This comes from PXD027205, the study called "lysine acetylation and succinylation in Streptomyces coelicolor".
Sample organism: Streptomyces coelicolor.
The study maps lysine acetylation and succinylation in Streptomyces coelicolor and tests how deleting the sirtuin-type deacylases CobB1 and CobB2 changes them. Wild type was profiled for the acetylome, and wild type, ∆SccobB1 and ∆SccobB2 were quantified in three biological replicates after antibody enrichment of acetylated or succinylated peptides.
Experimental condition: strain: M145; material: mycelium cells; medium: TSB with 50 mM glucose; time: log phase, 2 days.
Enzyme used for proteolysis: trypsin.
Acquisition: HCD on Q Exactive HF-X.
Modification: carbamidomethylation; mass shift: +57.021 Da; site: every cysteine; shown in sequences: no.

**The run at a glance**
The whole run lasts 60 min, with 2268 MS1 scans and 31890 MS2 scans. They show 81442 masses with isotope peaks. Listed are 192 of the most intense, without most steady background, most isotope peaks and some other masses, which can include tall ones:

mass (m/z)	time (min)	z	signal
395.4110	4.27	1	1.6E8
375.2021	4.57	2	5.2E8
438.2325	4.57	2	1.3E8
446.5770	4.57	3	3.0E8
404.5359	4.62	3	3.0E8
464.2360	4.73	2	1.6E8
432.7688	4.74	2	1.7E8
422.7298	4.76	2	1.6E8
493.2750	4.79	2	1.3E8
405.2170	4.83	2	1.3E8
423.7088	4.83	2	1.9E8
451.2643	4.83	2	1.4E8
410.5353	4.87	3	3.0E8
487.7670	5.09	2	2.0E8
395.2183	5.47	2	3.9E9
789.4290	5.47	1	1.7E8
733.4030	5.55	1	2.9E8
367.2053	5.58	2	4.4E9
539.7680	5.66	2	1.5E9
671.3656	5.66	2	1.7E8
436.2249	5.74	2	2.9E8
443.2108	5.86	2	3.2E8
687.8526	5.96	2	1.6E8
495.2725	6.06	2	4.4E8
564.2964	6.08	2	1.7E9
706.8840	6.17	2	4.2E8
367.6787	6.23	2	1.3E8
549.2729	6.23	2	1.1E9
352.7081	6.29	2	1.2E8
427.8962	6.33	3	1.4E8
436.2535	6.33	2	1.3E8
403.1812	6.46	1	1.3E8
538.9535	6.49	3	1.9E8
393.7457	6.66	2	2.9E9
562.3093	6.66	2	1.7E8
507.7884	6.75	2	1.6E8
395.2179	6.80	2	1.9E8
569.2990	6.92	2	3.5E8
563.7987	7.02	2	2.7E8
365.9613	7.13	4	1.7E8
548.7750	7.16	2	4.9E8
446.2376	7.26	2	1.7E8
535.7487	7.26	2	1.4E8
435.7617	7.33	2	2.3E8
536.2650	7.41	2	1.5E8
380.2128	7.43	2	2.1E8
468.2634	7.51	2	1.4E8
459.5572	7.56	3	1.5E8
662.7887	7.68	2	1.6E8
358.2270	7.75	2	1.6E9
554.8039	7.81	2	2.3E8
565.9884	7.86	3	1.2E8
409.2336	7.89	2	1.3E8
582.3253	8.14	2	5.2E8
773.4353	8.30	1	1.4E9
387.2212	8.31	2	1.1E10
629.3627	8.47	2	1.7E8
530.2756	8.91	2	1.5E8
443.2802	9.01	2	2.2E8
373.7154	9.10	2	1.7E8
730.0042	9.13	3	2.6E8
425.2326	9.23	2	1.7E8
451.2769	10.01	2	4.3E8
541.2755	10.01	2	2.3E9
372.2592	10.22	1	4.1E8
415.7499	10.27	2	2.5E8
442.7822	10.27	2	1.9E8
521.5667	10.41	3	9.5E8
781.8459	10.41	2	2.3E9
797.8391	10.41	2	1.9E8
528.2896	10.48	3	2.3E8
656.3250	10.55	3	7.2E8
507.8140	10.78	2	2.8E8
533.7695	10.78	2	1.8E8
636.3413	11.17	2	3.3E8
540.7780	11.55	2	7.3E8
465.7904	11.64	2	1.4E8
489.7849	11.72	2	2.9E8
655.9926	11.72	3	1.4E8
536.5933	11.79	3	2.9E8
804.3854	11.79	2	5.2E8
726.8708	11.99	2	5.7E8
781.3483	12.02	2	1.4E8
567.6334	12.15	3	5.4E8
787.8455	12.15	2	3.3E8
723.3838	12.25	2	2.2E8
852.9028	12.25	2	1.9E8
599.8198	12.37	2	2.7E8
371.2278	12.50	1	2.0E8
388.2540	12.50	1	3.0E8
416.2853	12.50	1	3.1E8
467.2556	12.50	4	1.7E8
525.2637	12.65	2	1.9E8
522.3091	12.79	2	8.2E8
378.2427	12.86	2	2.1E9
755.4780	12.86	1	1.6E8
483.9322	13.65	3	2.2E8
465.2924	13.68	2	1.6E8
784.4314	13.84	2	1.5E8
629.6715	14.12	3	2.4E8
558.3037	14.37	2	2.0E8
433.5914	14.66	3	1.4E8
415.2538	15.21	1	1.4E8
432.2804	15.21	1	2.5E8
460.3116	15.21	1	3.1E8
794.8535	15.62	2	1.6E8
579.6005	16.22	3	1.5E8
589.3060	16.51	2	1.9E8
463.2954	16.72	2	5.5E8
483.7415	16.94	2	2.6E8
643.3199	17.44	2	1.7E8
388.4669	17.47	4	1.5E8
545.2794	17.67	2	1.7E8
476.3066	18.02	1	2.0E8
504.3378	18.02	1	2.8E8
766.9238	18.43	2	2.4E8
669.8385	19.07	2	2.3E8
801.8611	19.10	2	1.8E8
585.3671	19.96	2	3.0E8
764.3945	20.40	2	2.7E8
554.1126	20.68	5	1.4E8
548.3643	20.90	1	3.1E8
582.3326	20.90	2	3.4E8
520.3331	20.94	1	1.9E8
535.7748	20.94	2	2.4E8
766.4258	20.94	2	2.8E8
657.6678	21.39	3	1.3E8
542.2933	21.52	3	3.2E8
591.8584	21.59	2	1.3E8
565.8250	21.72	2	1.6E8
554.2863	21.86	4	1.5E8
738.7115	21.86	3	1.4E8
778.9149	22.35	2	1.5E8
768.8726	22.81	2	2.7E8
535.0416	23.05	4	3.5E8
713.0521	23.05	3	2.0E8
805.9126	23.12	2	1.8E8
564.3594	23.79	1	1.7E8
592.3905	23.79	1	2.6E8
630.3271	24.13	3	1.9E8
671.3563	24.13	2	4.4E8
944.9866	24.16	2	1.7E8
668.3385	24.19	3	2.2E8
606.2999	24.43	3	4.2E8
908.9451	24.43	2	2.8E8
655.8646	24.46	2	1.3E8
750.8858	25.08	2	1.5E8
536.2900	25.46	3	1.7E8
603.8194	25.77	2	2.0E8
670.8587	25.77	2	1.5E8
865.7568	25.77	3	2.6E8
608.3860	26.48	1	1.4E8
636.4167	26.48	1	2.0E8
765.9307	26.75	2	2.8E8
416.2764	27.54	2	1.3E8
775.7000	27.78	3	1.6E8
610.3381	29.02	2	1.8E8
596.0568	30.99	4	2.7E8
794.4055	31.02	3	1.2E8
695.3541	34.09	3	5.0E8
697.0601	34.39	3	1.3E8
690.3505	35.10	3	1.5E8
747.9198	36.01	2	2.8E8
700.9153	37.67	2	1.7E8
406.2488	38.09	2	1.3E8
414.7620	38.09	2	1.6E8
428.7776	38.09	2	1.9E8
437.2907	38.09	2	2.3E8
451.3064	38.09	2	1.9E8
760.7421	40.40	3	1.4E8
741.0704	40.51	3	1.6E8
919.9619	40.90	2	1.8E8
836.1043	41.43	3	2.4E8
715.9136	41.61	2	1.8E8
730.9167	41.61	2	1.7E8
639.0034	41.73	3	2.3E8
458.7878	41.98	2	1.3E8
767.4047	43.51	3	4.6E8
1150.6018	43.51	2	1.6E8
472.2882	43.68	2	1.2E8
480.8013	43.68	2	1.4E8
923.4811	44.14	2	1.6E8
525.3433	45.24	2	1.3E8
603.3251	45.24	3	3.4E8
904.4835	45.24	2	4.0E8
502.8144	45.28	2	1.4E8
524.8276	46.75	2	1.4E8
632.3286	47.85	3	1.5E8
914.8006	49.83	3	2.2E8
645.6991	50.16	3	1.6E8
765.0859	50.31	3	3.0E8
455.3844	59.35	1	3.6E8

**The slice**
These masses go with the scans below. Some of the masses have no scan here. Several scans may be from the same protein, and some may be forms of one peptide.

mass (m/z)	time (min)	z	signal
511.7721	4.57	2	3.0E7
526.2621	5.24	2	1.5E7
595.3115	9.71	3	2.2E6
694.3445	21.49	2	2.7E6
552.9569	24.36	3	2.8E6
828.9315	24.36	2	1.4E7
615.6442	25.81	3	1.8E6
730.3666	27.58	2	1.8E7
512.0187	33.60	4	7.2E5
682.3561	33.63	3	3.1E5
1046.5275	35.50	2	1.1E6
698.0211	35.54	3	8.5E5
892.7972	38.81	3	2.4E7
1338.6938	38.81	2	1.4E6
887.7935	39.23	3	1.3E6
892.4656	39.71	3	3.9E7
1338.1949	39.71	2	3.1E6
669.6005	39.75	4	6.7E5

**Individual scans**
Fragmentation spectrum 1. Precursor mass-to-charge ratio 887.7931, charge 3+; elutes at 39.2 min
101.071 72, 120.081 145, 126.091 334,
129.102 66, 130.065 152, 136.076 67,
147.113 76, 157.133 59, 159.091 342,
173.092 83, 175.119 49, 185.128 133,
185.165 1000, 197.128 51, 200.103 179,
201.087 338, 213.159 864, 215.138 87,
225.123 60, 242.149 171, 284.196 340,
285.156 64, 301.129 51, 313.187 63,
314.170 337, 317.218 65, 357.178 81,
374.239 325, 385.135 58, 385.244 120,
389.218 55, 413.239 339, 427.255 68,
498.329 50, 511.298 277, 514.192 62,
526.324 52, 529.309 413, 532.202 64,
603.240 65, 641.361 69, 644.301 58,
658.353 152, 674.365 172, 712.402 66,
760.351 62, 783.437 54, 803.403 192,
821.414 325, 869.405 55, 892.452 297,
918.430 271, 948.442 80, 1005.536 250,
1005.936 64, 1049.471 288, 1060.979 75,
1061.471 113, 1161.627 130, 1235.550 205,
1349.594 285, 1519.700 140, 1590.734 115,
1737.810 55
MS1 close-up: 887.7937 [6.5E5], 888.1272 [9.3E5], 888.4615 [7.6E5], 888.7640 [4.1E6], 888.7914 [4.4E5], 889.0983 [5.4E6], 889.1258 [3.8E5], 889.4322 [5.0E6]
Fragment ions: 175.119 (y1) | 529.309 (y5) | 658.353 (y6) | 821.414 (y7) | 892.452 (y8) | 1005.536 (y9) | 1161.627 (y11) | 200.103 (b2) | 313.187 (b3) | 641.361 (b6) | 712.402 (b7) | 783.437 (b8) | 511.298 (y5-H2O) | 803.403 (y7-H2O) | 284.196 (int(VLA)) | 301.129 (int(GWG)) | 101.071 (imm Q) | 136.076 (imm Y) | 159.091 (imm W)
Top hit: AQLTK(fo)AAATTQGSGWGVLAYEPLSGR
ID confidence: strong
From: Superoxide dismutase [Fe-Zn] 1 (sodF1, O51917)

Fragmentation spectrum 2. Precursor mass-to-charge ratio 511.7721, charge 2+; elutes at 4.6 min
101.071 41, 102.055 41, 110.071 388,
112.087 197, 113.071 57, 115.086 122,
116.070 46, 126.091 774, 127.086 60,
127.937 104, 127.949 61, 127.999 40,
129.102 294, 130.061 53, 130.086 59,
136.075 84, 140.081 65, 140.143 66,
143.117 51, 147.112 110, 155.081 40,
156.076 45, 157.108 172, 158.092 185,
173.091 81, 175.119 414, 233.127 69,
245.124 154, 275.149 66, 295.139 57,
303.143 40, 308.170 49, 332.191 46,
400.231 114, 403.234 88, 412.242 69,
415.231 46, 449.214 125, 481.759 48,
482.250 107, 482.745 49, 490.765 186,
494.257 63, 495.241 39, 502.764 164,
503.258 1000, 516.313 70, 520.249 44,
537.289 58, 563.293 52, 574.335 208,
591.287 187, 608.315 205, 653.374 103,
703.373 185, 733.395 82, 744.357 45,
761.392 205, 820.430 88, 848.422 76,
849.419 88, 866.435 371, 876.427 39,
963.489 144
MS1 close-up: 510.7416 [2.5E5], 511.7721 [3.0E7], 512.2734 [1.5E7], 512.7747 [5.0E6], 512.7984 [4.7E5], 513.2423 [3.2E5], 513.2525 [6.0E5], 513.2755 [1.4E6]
Fragment ions: 175.119 (y1) | 574.335 (y5) | 703.373 (y6) | 866.435 (y7) | 449.214 (b3) | 520.249 (b4) | 591.287 (b5) | 761.392 (b6) | 848.422 (b7) | 157.108 (y1-H2O) | 158.092 (y1-NH3) | 245.124 (y2-NH3) | 415.231 (y3-NH3) | 303.143 (b2-NH3) | 563.293 (a5) | 733.395 (a6) | 820.430 (a7) | 502.764 (parent-H2O²⁺) | 503.258 (parent-NH3²⁺) | 102.055 (imm E) | 112.087 (imm R-NH3) | 126.091 (imm K(ac)-NH3) | 136.075 (imm Y) | 143.117 (imm K(ac))
Top hit: RYEAAK(ac)SR
ID confidence: very strong
From: Superoxide dismutase [Fe-Zn] 1 (sodF1, O51917)

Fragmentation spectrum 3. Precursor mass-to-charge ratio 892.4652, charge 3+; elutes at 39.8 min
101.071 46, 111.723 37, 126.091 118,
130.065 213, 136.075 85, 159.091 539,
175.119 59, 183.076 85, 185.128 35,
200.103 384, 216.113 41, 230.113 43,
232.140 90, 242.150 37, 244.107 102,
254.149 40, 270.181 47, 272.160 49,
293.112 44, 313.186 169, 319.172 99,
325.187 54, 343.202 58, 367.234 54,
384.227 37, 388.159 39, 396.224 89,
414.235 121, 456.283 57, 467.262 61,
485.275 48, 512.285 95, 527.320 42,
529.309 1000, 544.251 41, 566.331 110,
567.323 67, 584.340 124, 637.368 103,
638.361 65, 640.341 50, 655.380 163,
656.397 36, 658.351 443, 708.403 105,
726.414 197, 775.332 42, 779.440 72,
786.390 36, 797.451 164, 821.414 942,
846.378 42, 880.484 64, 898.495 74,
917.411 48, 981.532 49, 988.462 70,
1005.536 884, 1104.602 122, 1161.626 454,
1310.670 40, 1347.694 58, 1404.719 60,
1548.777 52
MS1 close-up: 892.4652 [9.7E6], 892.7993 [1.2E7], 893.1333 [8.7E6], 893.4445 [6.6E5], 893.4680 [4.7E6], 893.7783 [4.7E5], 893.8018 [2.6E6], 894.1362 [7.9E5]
Against scan 1, the neutral mass is about 14.02 Da heavier. Recurring here: that scan's b2, b3, y1, y5, y6, y7, y9 and y11. Shifted by that mass: that scan's b6 to 655.380, b7 to 726.414, b8 to 797.451.
Fragment ions: 175.119 (y1) | 232.140 (y2) | 319.172 (y3) | 529.309 (y5) | 658.351 (y6) | 821.414 (y7) | 1005.536 (y9) | 1104.602 (y10) | 1161.626 (y11) | 1347.694 (y12) | 1404.719 (y13) | 1548.777 (y15) | 200.103 (b2) | 313.186 (b3) | 414.235 (b4) | 584.340 (b5) | 655.380 (b6) | 726.414 (b7) | 797.451 (b8) | 898.495 (b9) | 786.390 (b16²⁺) | 512.285 (y5-NH3) | 640.341 (y6-H2O) | 183.076 (b2-NH3) | 396.224 (b4-H2O) | 566.331 (b5-H2O) | 637.368 (b6-H2O) | 708.403 (b7-H2O) | 779.440 (b8-H2O) | 880.484 (b9-H2O) | 981.532 (b10-H2O) | 1310.670 (b14-H2O) | 185.128 (int(LA)) | 216.113 (int(GW-CO)) | 230.113 (int(TQ)) | 242.150 (int(QL)) | 244.107 (int(GW)) | 254.149 (int(TK(ac)-H2O)) | 270.181 (int(GVL)) | 272.160 (int(TK(ac))) | 293.112 (int(YE)) | 388.159 (int(GSGW)) | 456.283 (int(LTK(ac)A)) | 101.071 (imm Q) | 126.091 (imm K(ac)-NH3) | 136.075 (imm Y) | 159.091 (imm W)
Top hit: AQLTK(ac)AAATTQGSGWGVLAYEPLSGR
ID confidence: very strong
From: Superoxide dismutase [Fe-Zn] 1 (sodF1, O51917)

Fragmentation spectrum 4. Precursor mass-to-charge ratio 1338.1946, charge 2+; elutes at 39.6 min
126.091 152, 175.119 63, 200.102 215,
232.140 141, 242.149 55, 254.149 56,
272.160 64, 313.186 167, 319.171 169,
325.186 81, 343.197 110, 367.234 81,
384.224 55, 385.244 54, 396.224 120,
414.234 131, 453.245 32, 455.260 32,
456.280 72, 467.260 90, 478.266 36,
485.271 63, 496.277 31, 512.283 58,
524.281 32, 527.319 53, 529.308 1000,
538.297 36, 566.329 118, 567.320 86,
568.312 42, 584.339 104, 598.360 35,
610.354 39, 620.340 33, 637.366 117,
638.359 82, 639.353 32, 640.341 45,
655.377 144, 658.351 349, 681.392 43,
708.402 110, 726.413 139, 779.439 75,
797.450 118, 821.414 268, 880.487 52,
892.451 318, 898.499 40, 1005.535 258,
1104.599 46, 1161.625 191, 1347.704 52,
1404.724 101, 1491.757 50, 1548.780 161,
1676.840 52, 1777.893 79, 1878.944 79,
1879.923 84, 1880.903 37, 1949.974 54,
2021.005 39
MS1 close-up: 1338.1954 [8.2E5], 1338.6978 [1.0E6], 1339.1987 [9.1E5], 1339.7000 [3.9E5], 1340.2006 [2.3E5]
The same neutral mass as scan 3, in a different charge state and at about the same time. The peaks in common include that scan's y6, y7, y9, y10, y11, y12, y13 and y15.
Fragment ions: 175.119 (y1) | 232.140 (y2) | 319.171 (y3) | 529.308 (y5) | 658.351 (y6) | 821.414 (y7) | 892.451 (y8) | 1005.535 (y9) | 1104.599 (y10) | 1161.625 (y11) | 1347.704 (y12) | 1404.724 (y13) | 1491.757 (y14) | 1548.780 (y15) | 1676.840 (y16) | 1777.893 (y17) | 1878.944 (y18) | 1949.974 (y19) | 2021.005 (y20) | 200.102 (b2) | 313.186 (b3) | 414.234 (b4) | 584.339 (b5) | 655.377 (b6) | 726.413 (b7) | 797.450 (b8) | 898.499 (b9) | 512.283 (y5-NH3) | 640.341 (y6-H2O) | 396.224 (b4-H2O) | 566.329 (b5-H2O) | 637.366 (b6-H2O) | 708.402 (b7-H2O) | 779.439 (b8-H2O) | 880.487 (b9-H2O) | 242.149 (int(QL)) | 254.149 (int(TK(ac)-H2O)) | 272.160 (int(TK(ac))) | 325.186 (int(QLT-H2O)) | 343.197 (int(QLT)) | 367.234 (int(LTK(ac)-H2O)) | 384.224 (int(K(ac)AAA)) | 385.244 (int(LTK(ac))) | 456.280 (int(LTK(ac)A)) | 126.091 (imm K(ac)-NH3)
Top hit: AQLTK(ac)AAATTQGSGWGVLAYEPLSGR
ID confidence: very strong
From: Superoxide dismutase [Fe-Zn] 1 (sodF1, O51917)

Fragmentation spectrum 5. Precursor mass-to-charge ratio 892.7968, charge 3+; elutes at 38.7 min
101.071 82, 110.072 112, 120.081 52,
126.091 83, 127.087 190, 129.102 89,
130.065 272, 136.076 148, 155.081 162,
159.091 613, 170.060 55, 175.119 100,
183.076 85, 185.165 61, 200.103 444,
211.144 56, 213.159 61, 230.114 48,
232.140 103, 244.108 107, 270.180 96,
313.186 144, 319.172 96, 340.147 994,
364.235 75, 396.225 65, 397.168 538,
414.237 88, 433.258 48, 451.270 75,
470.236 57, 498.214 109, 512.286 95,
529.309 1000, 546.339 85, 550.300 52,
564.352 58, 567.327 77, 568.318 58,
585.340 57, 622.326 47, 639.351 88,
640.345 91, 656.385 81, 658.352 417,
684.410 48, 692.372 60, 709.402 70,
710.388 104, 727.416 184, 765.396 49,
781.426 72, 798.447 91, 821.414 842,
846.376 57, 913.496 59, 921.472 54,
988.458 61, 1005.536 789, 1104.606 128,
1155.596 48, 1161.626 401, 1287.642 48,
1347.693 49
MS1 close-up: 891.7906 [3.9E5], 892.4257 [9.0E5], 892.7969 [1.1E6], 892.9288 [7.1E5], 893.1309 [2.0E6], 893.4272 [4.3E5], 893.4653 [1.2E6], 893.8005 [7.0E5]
Compared with scan 4, the neutral mass is about 0.99 Da heavier. Shared peaks include scan 4's y2, y3, y5, y6, y7, y9, y10 and y11. Moved by the same mass: scan 4's b5 to 585.340, b7 to 727.416, b8 to 798.447.
Fragment ions: 175.119 (y1) | 232.140 (y2) | 319.172 (y3) | 529.309 (y5) | 658.352 (y6) | 821.414 (y7) | 1005.536 (y9) | 1104.606 (y10) | 1161.626 (y11) | 200.103 (b2) | 313.186 (b3) | 414.237 (b4) | 585.340 (b5) | 727.416 (b7) | 798.447 (b8) | 512.286 (y5-NH3) | 640.345 (y6-H2O) | 183.076 (b2-NH3) | 396.225 (b4-H2O) | 567.327 (b5-H2O) | 639.351 (b6-NH3) | 709.402 (b7-H2O) | 710.388 (b7-NH3) | 781.426 (b8-NH3) | 185.165 (int(VL-CO)) | 211.144 (int(PL)) | 213.159 (int(VL)) | 230.114 (int(TQ)) | 244.108 (int(GW)) | 270.180 (int(GVL)) | 101.071 (imm Q) | 136.076 (imm Y) | 159.091 (imm W)
Top hit: AQLTK(carb)AAATTQGSGWGVLAYEPLSGR
ID confidence: strong
From: Superoxide dismutase [Fe-Zn] 1 (sodF1, O51917)

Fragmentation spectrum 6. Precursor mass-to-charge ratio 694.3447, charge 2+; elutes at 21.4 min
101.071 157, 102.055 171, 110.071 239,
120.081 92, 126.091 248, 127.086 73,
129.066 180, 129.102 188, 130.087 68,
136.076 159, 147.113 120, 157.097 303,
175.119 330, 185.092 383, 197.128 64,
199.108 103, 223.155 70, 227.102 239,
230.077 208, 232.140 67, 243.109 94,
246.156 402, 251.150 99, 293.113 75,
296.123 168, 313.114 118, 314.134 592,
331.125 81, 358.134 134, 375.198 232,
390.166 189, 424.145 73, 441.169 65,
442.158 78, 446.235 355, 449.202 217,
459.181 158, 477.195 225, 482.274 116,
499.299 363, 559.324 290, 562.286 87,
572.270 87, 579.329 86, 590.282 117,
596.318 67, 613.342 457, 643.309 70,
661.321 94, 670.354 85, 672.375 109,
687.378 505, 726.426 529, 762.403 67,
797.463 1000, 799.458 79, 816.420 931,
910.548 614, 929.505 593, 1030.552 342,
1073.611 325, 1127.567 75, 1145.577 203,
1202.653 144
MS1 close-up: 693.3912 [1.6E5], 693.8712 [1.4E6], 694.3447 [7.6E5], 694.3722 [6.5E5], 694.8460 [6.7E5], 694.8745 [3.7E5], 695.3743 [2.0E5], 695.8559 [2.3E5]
Fragment ions: 175.119 (y1) | 246.156 (y2) | 375.198 (y3) | 446.235 (y4) | 559.324 (y5) | 687.378 (y6) | 816.420 (y7) | 929.505 (y8) | 1030.552 (y9) | 1145.577 (y10) | 129.066 (b2) | 243.109 (b3) | 358.134 (b4) | 459.181 (b5) | 572.270 (b6) | 670.354 (y6-NH3) | 1127.567 (y10-H2O) | 441.169 (b5-H2O) | 442.158 (b5-NH3) | 101.071 (a2) | 313.114 (int(NDT-H2O)) | 331.125 (int(NDT)) | 102.055 (imm E)
Top hit: GANDTLEQLAEAR
ID confidence: very strong
From: Superoxide dismutase [Fe-Zn] 1 (sodF1, O51917)

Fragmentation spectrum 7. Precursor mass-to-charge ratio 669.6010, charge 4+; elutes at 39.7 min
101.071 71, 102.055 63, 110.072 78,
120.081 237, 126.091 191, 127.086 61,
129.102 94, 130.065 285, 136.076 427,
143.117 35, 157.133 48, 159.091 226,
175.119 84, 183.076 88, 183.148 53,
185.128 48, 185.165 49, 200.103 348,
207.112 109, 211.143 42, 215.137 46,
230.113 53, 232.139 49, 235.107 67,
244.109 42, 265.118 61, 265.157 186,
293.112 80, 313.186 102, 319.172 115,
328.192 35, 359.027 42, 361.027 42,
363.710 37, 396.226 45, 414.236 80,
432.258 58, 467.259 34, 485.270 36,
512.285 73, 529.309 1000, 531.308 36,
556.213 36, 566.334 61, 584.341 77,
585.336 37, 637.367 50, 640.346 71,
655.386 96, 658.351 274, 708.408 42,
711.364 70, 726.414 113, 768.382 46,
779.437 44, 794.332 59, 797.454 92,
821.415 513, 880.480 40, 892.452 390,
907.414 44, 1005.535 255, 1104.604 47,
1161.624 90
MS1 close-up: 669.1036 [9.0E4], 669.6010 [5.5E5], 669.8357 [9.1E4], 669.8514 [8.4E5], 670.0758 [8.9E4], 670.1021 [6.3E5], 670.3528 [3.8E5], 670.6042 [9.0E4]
The same neutral mass as scan 4, at another charge and at about the same time. Shared peaks include that scan's y3, y5, y6, y7, y8, y9, y10 and y11.
Fragment ions: 175.119 (y1) | 232.139 (y2) | 319.172 (y3) | 432.258 (y4) | 529.309 (y5) | 265.157 (y5²⁺) | 658.351 (y6) | 821.415 (y7) | 892.452 (y8) | 1005.535 (y9) | 1104.604 (y10) | 1161.624 (y11) | 200.103 (b2) | 313.186 (b3) | 414.236 (b4) | 584.341 (b5) | 328.192 (b6²⁺) | 726.414 (b7) | 363.710 (b7²⁺) | 797.454 (b8) | 512.285 (y5-NH3) | 640.346 (y6-H2O) | 183.076 (b2-NH3) | 396.226 (b4-H2O) | 566.334 (b5-H2O) | 637.367 (b6-H2O) | 708.408 (b7-H2O) | 779.437 (b8-H2O) | 880.480 (b9-H2O) | 157.133 (int(LA-CO)) | 183.148 (int(PL-CO)) | 185.128 (int(LA)) | 207.112 (int(AY-CO)) | 211.143 (int(PL)) | 215.137 (int(LT)) | 230.113 (int(TQ)) | 235.107 (int(AY)) | 244.109 (int(GW)) | 265.118 (int(YE-CO)) | 293.112 (int(YE)) | 101.071 (imm Q) | 102.055 (imm E) | 126.091 (imm K(ac)-NH3) | 136.076 (imm Y) | 143.117 (imm K(ac)) | 159.091 (imm W)
Top hit: AQLTK(ac)AAATTQGSGWGVLAYEPLSGR
ID confidence: very strong
From: Superoxide dismutase [Fe-Zn] 1 (sodF1, O51917)

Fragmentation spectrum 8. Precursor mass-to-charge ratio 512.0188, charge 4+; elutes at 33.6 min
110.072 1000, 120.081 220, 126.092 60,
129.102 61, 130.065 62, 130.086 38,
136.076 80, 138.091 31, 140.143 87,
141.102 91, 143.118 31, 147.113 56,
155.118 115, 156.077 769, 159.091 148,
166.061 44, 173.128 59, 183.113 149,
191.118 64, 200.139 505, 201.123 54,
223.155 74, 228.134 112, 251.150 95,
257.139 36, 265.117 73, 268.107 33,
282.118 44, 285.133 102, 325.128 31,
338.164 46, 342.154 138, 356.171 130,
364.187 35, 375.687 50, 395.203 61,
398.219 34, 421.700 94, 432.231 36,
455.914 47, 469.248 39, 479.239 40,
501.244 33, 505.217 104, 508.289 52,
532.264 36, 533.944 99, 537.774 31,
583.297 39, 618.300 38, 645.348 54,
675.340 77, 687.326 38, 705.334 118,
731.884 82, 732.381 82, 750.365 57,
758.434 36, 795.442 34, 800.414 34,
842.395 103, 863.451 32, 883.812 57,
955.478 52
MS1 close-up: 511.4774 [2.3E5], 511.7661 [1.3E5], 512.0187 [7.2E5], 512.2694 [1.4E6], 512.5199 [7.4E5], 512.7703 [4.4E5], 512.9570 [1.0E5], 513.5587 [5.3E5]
Fragment ions: 156.077 (y1) | 342.154 (y2) | 505.217 (y3) | 618.300 (y4) | 705.334 (y5) | 842.395 (y6) | 421.700 (y6²⁺) | 955.478 (y7) | 675.340 (y11²⁺) | 731.884 (y12²⁺) | 800.414 (y13²⁺) | 533.944 (y13³⁺) | 228.134 (b2) | 583.297 (b5) | 687.326 (y5-H2O) | 200.139 (a2) | 173.128 (int(LS-CO)) | 183.113 (int(LS-H2O)) | 201.123 (int(LS)) | 223.155 (int(HL-CO)) | 251.150 (int(HL)) | 257.139 (int(FH-CO)) | 282.118 (int(SGH)) | 285.133 (int(FH)) | 356.171 (int(AFH)) | 364.187 (int(SIY)) | 395.203 (int(HLSG)) | 398.219 (int(FHL)) | 501.244 (int(HSIY)) | 110.072 (imm H) | 120.081 (imm F) | 136.076 (imm Y) | 159.091 (imm W) | 732.381 (y12²⁺ M+1)
Top hit: NLAFHLSGHILHSIYWH
ID confidence: very strong
From: Superoxide dismutase [Fe-Zn] 1 (sodF1, O51917)

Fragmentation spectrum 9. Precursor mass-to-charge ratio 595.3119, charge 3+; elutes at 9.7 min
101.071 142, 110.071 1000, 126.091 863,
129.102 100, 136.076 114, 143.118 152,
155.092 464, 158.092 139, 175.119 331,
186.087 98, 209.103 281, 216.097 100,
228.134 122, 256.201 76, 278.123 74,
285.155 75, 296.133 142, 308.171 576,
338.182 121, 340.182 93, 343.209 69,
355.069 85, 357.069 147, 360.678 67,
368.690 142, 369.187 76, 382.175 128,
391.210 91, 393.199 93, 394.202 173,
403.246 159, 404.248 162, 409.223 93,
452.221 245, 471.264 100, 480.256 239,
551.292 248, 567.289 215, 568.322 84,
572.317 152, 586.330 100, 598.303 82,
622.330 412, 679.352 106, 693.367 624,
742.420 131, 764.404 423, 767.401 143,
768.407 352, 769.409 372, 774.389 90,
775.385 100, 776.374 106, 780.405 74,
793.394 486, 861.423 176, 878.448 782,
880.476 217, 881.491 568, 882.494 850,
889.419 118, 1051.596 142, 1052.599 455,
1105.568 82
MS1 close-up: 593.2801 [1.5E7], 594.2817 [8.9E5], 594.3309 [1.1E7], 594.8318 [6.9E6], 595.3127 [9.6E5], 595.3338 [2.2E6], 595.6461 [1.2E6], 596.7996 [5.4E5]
Fragment ions: 175.119 (y1) | 338.182 (y2) | 452.221 (y3) | 622.330 (y4) | 693.367 (y5) | 764.404 (y6) | 878.448 (y7) | 1105.568 (y10) | 209.103 (b2) | 296.133 (b3) | 409.223 (b4) | 480.256 (b5) | 551.292 (b6) | 679.352 (b7) | 340.182 (b7²⁺) | 368.690 (b8²⁺) | 793.394 (b9) | 158.092 (y1-NH3) | 861.423 (y7-NH3) | 278.123 (b3-H2O) | 391.210 (b4-H2O) | 775.385 (b9-H2O) | 776.374 (b9-NH3) | 186.087 (int(QG)) | 228.134 (int(IN)) | 285.155 (int(K(ac)N)) | 101.071 (imm Q) | 110.071 (imm H) | 126.091 (imm K(ac)-NH3) | 136.076 (imm Y) | 143.118 (imm K(ac))
Top hit: AHSIAAQGGINAAK(ac)NYR
ID confidence: very strong
From: succinate dehydrogenase (SCO0923, Q9RCY7)

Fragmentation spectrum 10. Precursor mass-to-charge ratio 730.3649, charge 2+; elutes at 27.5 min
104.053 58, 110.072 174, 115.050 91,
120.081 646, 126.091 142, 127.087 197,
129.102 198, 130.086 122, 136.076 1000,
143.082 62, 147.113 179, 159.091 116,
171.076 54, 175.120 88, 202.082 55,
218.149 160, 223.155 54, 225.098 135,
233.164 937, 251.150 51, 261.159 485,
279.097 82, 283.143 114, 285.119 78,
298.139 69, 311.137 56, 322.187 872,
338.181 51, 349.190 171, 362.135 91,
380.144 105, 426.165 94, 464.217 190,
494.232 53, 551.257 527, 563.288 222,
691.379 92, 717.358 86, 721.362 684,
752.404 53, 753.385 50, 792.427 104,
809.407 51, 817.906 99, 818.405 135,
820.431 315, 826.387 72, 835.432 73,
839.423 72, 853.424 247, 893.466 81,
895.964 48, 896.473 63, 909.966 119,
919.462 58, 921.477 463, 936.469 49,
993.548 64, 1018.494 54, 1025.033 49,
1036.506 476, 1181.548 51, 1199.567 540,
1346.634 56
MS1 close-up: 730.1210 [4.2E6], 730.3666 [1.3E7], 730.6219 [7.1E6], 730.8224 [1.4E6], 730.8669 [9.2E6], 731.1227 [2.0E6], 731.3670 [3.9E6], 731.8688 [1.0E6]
Fragment ions: 175.120 (y1) | 322.187 (y2) | 494.232 (y4) | 551.257 (y5) | 721.362 (y6) | 820.431 (y7) | 921.477 (y8) | 1036.506 (y9) | 1199.567 (y10) | 1346.634 (y11) | 261.159 (b2) | 1018.494 (y9-H2O) | 1181.548 (y10-H2O) | 233.164 (a2) | 115.050 (int(GG)) | 279.097 (int(YD)) | 283.143 (int(FY-CO)) | 311.137 (int(FY)) | 362.135 (int(YDT-H2O)) | 380.144 (int(YDT)) | 426.165 (int(FYD)) | 120.081 (imm F) | 126.091 (imm K(ac)-NH3) | 136.076 (imm Y)
Top hit: LFYDTVK(ac)GGDFR
ID confidence: very strong
From: succinate dehydrogenase (SCO0923, Q9RCY7)

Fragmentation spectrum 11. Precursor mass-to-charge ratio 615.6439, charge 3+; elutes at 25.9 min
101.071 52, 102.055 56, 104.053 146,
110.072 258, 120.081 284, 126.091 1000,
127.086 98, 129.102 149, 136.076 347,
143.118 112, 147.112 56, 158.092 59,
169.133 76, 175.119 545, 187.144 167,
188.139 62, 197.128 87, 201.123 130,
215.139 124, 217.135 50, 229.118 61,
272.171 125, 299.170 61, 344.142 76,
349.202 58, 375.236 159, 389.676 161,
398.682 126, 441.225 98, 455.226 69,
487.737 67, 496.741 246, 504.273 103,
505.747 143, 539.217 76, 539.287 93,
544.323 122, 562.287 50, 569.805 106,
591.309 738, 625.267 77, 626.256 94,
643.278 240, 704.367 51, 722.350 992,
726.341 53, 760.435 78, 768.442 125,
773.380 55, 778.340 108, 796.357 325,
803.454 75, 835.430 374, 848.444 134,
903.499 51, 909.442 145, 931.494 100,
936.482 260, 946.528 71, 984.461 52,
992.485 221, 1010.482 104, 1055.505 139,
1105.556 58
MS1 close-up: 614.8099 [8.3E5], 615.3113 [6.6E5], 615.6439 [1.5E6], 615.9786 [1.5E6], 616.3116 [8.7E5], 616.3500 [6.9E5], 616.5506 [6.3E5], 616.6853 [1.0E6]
Fragment ions: 175.119 (y1) | 375.236 (y3) | 504.273 (y4) | 591.309 (y5) | 722.350 (y6) | 835.430 (y7) | 936.482 (y8) | 539.217 (b5) | 626.256 (b6) | 796.357 (b7) | 398.682 (b7²⁺) | 909.442 (b8) | 455.226 (b8²⁺) | 1010.482 (b9) | 505.747 (b9²⁺) | 562.287 (b10²⁺) | 158.092 (y1-NH3) | 778.340 (b7-H2O) | 389.676 (b7-H2O²⁺) | 992.485 (b9-H2O) | 496.741 (b9-H2O²⁺) | 1105.556 (b10-H2O) | 187.144 (int(LT-CO)) | 197.128 (int(LT-H2O)) | 201.123 (int(SL)) | 215.139 (int(LT)) | 101.071 (imm Q) | 102.055 (imm E) | 104.053 (imm M) | 110.072 (imm H) | 126.091 (imm K(ac)-NH3) | 143.118 (imm K(ac))
Top hit: TGDHQSK(ac)LTLMSESLR
ID confidence: very strong
From: succinate dehydrogenase (SCO0923, Q9RCY7)

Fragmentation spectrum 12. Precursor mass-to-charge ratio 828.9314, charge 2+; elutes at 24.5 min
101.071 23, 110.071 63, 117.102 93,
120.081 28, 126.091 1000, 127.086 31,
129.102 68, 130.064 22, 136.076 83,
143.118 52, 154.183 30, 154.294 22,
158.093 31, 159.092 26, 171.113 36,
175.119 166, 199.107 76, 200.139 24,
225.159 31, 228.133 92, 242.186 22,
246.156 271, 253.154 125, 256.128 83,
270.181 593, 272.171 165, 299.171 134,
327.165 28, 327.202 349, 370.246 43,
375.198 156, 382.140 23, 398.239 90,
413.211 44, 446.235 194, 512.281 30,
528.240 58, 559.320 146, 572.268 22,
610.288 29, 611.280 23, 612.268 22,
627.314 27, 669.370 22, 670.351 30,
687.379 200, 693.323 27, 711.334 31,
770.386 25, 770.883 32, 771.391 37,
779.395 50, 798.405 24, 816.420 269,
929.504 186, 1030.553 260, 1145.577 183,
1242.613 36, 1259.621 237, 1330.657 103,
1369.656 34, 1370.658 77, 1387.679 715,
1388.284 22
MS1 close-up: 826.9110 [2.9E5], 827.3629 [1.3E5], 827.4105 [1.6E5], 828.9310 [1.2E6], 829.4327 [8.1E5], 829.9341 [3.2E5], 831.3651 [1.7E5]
Compared with scan 6, this peptide measures about 269.17 Da heavier. Recurring here: scan 6's y3, y4, y5, y6, y7, y8, y9 and y10. Shifted by that mass: scan 6's b2 to 398.239 (b4 here), b3 to 512.281 (b5 here), b4 to 627.314 (b6 here).
Fragment ions: 175.119 (y1) | 246.156 (y2) | 375.198 (y3) | 446.235 (y4) | 559.320 (y5) | 687.379 (y6) | 816.420 (y7) | 929.504 (y8) | 1030.553 (y9) | 1145.577 (y10) | 1259.621 (y11) | 1330.657 (y12) | 1387.679 (y13) | 779.395 (y14²⁺) | 270.181 (b2) | 327.202 (b3) | 398.239 (b4) | 512.281 (b5) | 627.314 (b6) | 158.093 (y1-NH3) | 669.370 (y6-H2O) | 670.351 (y6-NH3) | 798.405 (y7-H2O) | 1370.658 (y13-NH3) | 770.386 (y14-H2O²⁺) | 770.883 (y14-NH3²⁺) | 253.154 (b2-NH3) | 610.288 (b6-NH3) | 711.334 (b7-NH3) | 242.186 (a2) | 370.246 (a4) | 200.139 (int(K(ac)G-CO)) | 228.133 (int(K(ac)G)) | 299.171 (int(K(ac)GA)) | 413.211 (int(K(ac)GAN)) | 101.071 (imm Q) | 126.091 (imm K(ac)-NH3) | 143.118 (imm K(ac)) | 771.391 (y14-NH3²⁺ M+1)
Top hit: VK(ac)GANDTLEQLAEAR
ID confidence: very strong
From: Superoxide dismutase [Fe-Zn] 1 (sodF1, O51917)

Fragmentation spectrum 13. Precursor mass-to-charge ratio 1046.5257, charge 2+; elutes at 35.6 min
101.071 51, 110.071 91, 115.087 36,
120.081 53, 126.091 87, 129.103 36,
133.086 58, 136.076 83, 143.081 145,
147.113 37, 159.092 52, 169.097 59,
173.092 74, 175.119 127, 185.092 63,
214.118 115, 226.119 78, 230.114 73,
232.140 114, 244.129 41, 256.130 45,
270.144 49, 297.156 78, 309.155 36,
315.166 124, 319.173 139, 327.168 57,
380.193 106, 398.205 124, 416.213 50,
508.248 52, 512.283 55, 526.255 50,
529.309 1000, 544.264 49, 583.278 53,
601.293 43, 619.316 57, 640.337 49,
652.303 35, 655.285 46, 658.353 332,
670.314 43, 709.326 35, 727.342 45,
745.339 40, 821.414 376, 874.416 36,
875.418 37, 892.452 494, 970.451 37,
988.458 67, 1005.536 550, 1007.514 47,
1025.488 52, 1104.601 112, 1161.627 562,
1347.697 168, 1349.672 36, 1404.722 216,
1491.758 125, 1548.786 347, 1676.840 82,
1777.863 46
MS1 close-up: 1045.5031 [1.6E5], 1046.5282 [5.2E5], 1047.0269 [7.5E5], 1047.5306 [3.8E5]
Against scan 1, this peptide measures about 569.32 Da lighter. Recurring here: that scan's y1, y5, y6, y7, y8, y9 and y11. Shifted by that mass: that scan's b7 to 143.081 (b2 here), b8 to 214.118 (b3 here).
Fragment ions: 175.119 (y1) | 232.140 (y2) | 319.173 (y3) | 529.309 (y5) | 658.353 (y6) | 821.414 (y7) | 892.452 (y8) | 1005.536 (y9) | 1104.601 (y10) | 1161.627 (y11) | 1347.697 (y12) | 1404.722 (y13) | 1491.758 (y14) | 1548.786 (y15) | 1676.840 (y16) | 143.081 (b2) | 214.118 (b3) | 315.166 (b4) | 416.213 (b5) | 601.293 (b7) | 745.339 (b9) | 988.458 (b11) | 512.283 (y5-NH3) | 640.337 (y6-H2O) | 875.418 (y8-NH3) | 297.156 (b4-H2O) | 398.205 (b5-H2O) | 526.255 (b6-H2O) | 583.278 (b7-H2O) | 670.314 (b8-H2O) | 727.342 (b9-H2O) | 115.087 (a2) | 173.092 (int(AT)) | 226.119 (int(AAT-H2O)) | 230.114 (int(TQ)) | 244.129 (int(AAT)) | 101.071 (imm Q) | 136.076 (imm Y) | 159.092 (imm W)
Top hit: AAATTQGSGWGVLAYEPLSGR
ID confidence: very strong
From: Superoxide dismutase [Fe-Zn] 1 (sodF1, O51917)

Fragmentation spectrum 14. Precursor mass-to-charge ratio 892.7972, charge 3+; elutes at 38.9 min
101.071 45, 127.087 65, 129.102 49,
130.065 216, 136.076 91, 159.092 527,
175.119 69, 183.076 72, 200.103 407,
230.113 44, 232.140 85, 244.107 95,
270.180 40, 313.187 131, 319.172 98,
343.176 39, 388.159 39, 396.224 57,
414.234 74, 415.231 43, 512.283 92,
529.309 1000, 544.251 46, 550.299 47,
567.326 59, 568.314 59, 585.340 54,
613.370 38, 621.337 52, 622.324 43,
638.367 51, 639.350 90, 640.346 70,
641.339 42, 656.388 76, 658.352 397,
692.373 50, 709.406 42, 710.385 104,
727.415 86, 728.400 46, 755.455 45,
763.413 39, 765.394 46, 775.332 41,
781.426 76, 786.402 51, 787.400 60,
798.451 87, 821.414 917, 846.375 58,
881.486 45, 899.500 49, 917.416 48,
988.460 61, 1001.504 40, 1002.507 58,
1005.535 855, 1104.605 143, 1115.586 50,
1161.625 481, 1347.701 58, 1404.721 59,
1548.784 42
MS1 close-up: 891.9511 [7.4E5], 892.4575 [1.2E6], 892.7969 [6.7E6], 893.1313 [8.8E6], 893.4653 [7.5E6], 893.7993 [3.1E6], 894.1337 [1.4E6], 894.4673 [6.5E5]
Same precursor as scan 5 and at about the same time. The peaks in common include scan 5's y2, y3, y5, y6, y7, y9, y10 and y11.
Fragment ions: 175.119 (y1) | 232.140 (y2) | 319.172 (y3) | 529.309 (y5) | 658.352 (y6) | 821.414 (y7) | 1005.535 (y9) | 1104.605 (y10) | 1161.625 (y11) | 1347.701 (y12) | 1404.721 (y13) | 1548.784 (y15) | 200.103 (b2) | 313.187 (b3) | 414.234 (b4) | 585.340 (b5) | 727.415 (b7) | 798.451 (b8) | 899.500 (b9) | 415.231 (y4-NH3) | 512.283 (y5-NH3) | 640.346 (y6-H2O) | 183.076 (b2-NH3) | 396.224 (b4-H2O) | 567.326 (b5-H2O) | 568.314 (b5-NH3) | 638.367 (b6-H2O) | 639.350 (b6-NH3) | 709.406 (b7-H2O) | 710.385 (b7-NH3) | 781.426 (b8-NH3) | 881.486 (b9-H2O) | 1001.504 (b20-NH3²⁺) | 230.113 (int(TQ)) | 244.107 (int(GW)) | 270.180 (int(GVL)) | 343.176 (int(WGV)) | 388.159 (int(GSGW)) | 101.071 (imm Q) | 136.076 (imm Y) | 159.092 (imm W)
Top hit: AQLTK(carb)AAATTQGSGWGVLAYEPLSGR
ID confidence: strong
From: Superoxide dismutase [Fe-Zn] 1 (sodF1, O51917)

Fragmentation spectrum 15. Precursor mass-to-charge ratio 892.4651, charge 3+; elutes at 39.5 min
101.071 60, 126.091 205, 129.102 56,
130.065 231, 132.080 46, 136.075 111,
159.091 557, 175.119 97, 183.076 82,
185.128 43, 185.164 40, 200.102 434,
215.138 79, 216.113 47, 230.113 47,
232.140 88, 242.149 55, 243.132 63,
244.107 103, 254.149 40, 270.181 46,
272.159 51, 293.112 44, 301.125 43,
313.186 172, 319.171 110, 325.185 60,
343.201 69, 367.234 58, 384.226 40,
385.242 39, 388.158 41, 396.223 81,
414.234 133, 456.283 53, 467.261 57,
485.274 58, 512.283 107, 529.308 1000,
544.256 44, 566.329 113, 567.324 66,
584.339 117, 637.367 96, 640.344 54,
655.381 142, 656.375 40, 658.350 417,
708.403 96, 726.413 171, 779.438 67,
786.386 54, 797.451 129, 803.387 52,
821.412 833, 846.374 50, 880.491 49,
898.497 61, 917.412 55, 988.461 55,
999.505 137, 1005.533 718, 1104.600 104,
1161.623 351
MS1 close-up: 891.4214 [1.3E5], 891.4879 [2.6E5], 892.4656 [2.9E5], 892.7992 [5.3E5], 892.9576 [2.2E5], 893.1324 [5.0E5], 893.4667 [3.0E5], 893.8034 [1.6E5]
Same precursor as scan 3 and at about the same time. Shared peaks include that scan's y2, y3, y5, y6, y7, y9, y10 and y11.
Fragment ions: 175.119 (y1) | 232.140 (y2) | 319.171 (y3) | 529.308 (y5) | 658.350 (y6) | 821.412 (y7) | 1005.533 (y9) | 1104.600 (y10) | 1161.623 (y11) | 200.102 (b2) | 313.186 (b3) | 414.234 (b4) | 584.339 (b5) | 655.381 (b6) | 726.413 (b7) | 797.451 (b8) | 898.497 (b9) | 786.386 (b16²⁺) | 512.283 (y5-NH3) | 640.344 (y6-H2O) | 183.076 (b2-NH3) | 396.223 (b4-H2O) | 566.329 (b5-H2O) | 637.367 (b6-H2O) | 708.403 (b7-H2O) | 779.438 (b8-H2O) | 880.491 (b9-H2O) | 185.128 (int(LA)) | 215.138 (int(LT)) | 216.113 (int(GW-CO)) | 230.113 (int(TQ)) | 242.149 (int(QL)) | 244.107 (int(GW)) | 254.149 (int(TK(ac)-H2O)) | 270.181 (int(GVL)) | 272.159 (int(TK(ac))) | 293.112 (int(YE)) | 367.234 (int(LTK(ac)-H2O)) | 384.226 (int(K(ac)AAA)) | 385.242 (int(LTK(ac))) | 388.158 (int(GSGW)) | 456.283 (int(LTK(ac)A)) | 101.071 (imm Q) | 126.091 (imm K(ac)-NH3) | 136.075 (imm Y) | 159.091 (imm W)
Top hit: AQLTK(ac)AAATTQGSGWGVLAYEPLSGR
ID confidence: very strong
From: Superoxide dismutase [Fe-Zn] 1 (sodF1, O51917)

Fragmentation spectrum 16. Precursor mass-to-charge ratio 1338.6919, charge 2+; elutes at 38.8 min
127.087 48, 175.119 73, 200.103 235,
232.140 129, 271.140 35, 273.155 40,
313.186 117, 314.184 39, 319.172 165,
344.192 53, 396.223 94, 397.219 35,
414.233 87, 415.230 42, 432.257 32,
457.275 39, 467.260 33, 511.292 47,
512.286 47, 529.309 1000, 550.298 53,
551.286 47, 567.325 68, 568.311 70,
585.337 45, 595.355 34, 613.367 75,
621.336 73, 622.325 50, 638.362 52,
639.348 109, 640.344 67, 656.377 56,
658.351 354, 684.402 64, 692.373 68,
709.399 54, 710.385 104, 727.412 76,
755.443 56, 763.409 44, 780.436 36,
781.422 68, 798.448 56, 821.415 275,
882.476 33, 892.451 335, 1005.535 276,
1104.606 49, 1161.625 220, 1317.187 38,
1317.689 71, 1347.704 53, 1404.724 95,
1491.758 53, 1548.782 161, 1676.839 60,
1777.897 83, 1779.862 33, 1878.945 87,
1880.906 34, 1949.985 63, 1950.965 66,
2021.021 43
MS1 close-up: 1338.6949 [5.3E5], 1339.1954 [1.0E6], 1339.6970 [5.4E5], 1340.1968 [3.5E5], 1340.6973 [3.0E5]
Same neutral mass as scan 14, in a different charge state and at about the same time. Shared peaks include scan 14's y6, y7, y9, y10, y11, y12, y13 and y15.
Fragment ions: 175.119 (y1) | 232.140 (y2) | 319.172 (y3) | 432.257 (y4) | 529.309 (y5) | 658.351 (y6) | 821.415 (y7) | 892.451 (y8) | 1005.535 (y9) | 1104.606 (y10) | 1161.625 (y11) | 1347.704 (y12) | 1404.724 (y13) | 1491.758 (y14) | 1548.782 (y15) | 1676.839 (y16) | 1777.897 (y17) | 1878.945 (y18) | 1949.985 (y19) | 2021.021 (y20) | 200.103 (b2) | 313.186 (b3) | 414.233 (b4) | 585.337 (b5) | 656.377 (b6) | 727.412 (b7) | 798.448 (b8) | 415.230 (y4-NH3) | 512.286 (y5-NH3) | 640.344 (y6-H2O) | 396.223 (b4-H2O) | 567.325 (b5-H2O) | 568.311 (b5-NH3) | 638.362 (b6-H2O) | 639.348 (b6-NH3) | 709.399 (b7-H2O) | 710.385 (b7-NH3) | 780.436 (b8-H2O) | 781.422 (b8-NH3) | 273.155 (int(TK(carb))) | 314.184 (int(K(carb)AA)) | 344.192 (int(TK(carb)A)) | 457.275 (int(LTK(carb)A))
Top hit: AQLTK(carb)AAATTQGSGWGVLAYEPLSGR
ID confidence: strong
From: Superoxide dismutase [Fe-Zn] 1 (sodF1, O51917)

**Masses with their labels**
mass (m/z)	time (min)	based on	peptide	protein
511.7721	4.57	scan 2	RYEAAK(ac)SR	sodF1
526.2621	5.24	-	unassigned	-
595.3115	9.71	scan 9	AHSIAAQGGINAAK(ac)NYR	succinate dehydrogenase (Q9RCY7)
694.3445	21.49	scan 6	GANDTLEQLAEAR	sodF1
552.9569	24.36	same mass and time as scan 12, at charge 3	VK(ac)GANDTLEQLAEAR	sodF1
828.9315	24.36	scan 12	VK(ac)GANDTLEQLAEAR	sodF1
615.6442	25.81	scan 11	TGDHQSK(ac)LTLMSESLR	succinate dehydrogenase (Q9RCY7)
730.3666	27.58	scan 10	LFYDTVK(ac)GGDFR	succinate dehydrogenase (Q9RCY7)
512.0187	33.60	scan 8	NLAFHLSGHILHSIYWH	sodF1
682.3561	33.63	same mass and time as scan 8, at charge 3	NLAFHLSGHILHSIYWH	sodF1
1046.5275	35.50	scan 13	AAATTQGSGWGVLAYEPLSGR	sodF1
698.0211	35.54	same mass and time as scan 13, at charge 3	AAATTQGSGWGVLAYEPLSGR	sodF1
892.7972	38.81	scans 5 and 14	AQLTK(carb)AAATTQGSGWGVLAYEPLSGR	sodF1
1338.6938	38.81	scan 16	AQLTK(carb)AAATTQGSGWGVLAYEPLSGR	sodF1
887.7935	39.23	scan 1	AQLTK(fo)AAATTQGSGWGVLAYEPLSGR	sodF1
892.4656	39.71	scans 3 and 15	AQLTK(ac)AAATTQGSGWGVLAYEPLSGR	sodF1
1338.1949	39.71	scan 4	AQLTK(ac)AAATTQGSGWGVLAYEPLSGR	sodF1
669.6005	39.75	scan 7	AQLTK(ac)AAATTQGSGWGVLAYEPLSGR	sodF1

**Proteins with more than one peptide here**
- Scans 1, 2, 3, 4, 5, 6, 7, 8, 12, 13, 14, 15 and 16: 6 peptides of Superoxide dismutase [Fe-Zn] 1 (sodF1, O51917). These scans cover residues 37-51, 65-81, 116-141 and 198-205 of its 213 residues.
- Scans 9, 10 and 11: 3 peptides of succinate dehydrogenase (SCO0923, Q9RCY7). These scans cover residues 82-98, 107-118 and 284-299 of its 649 residues.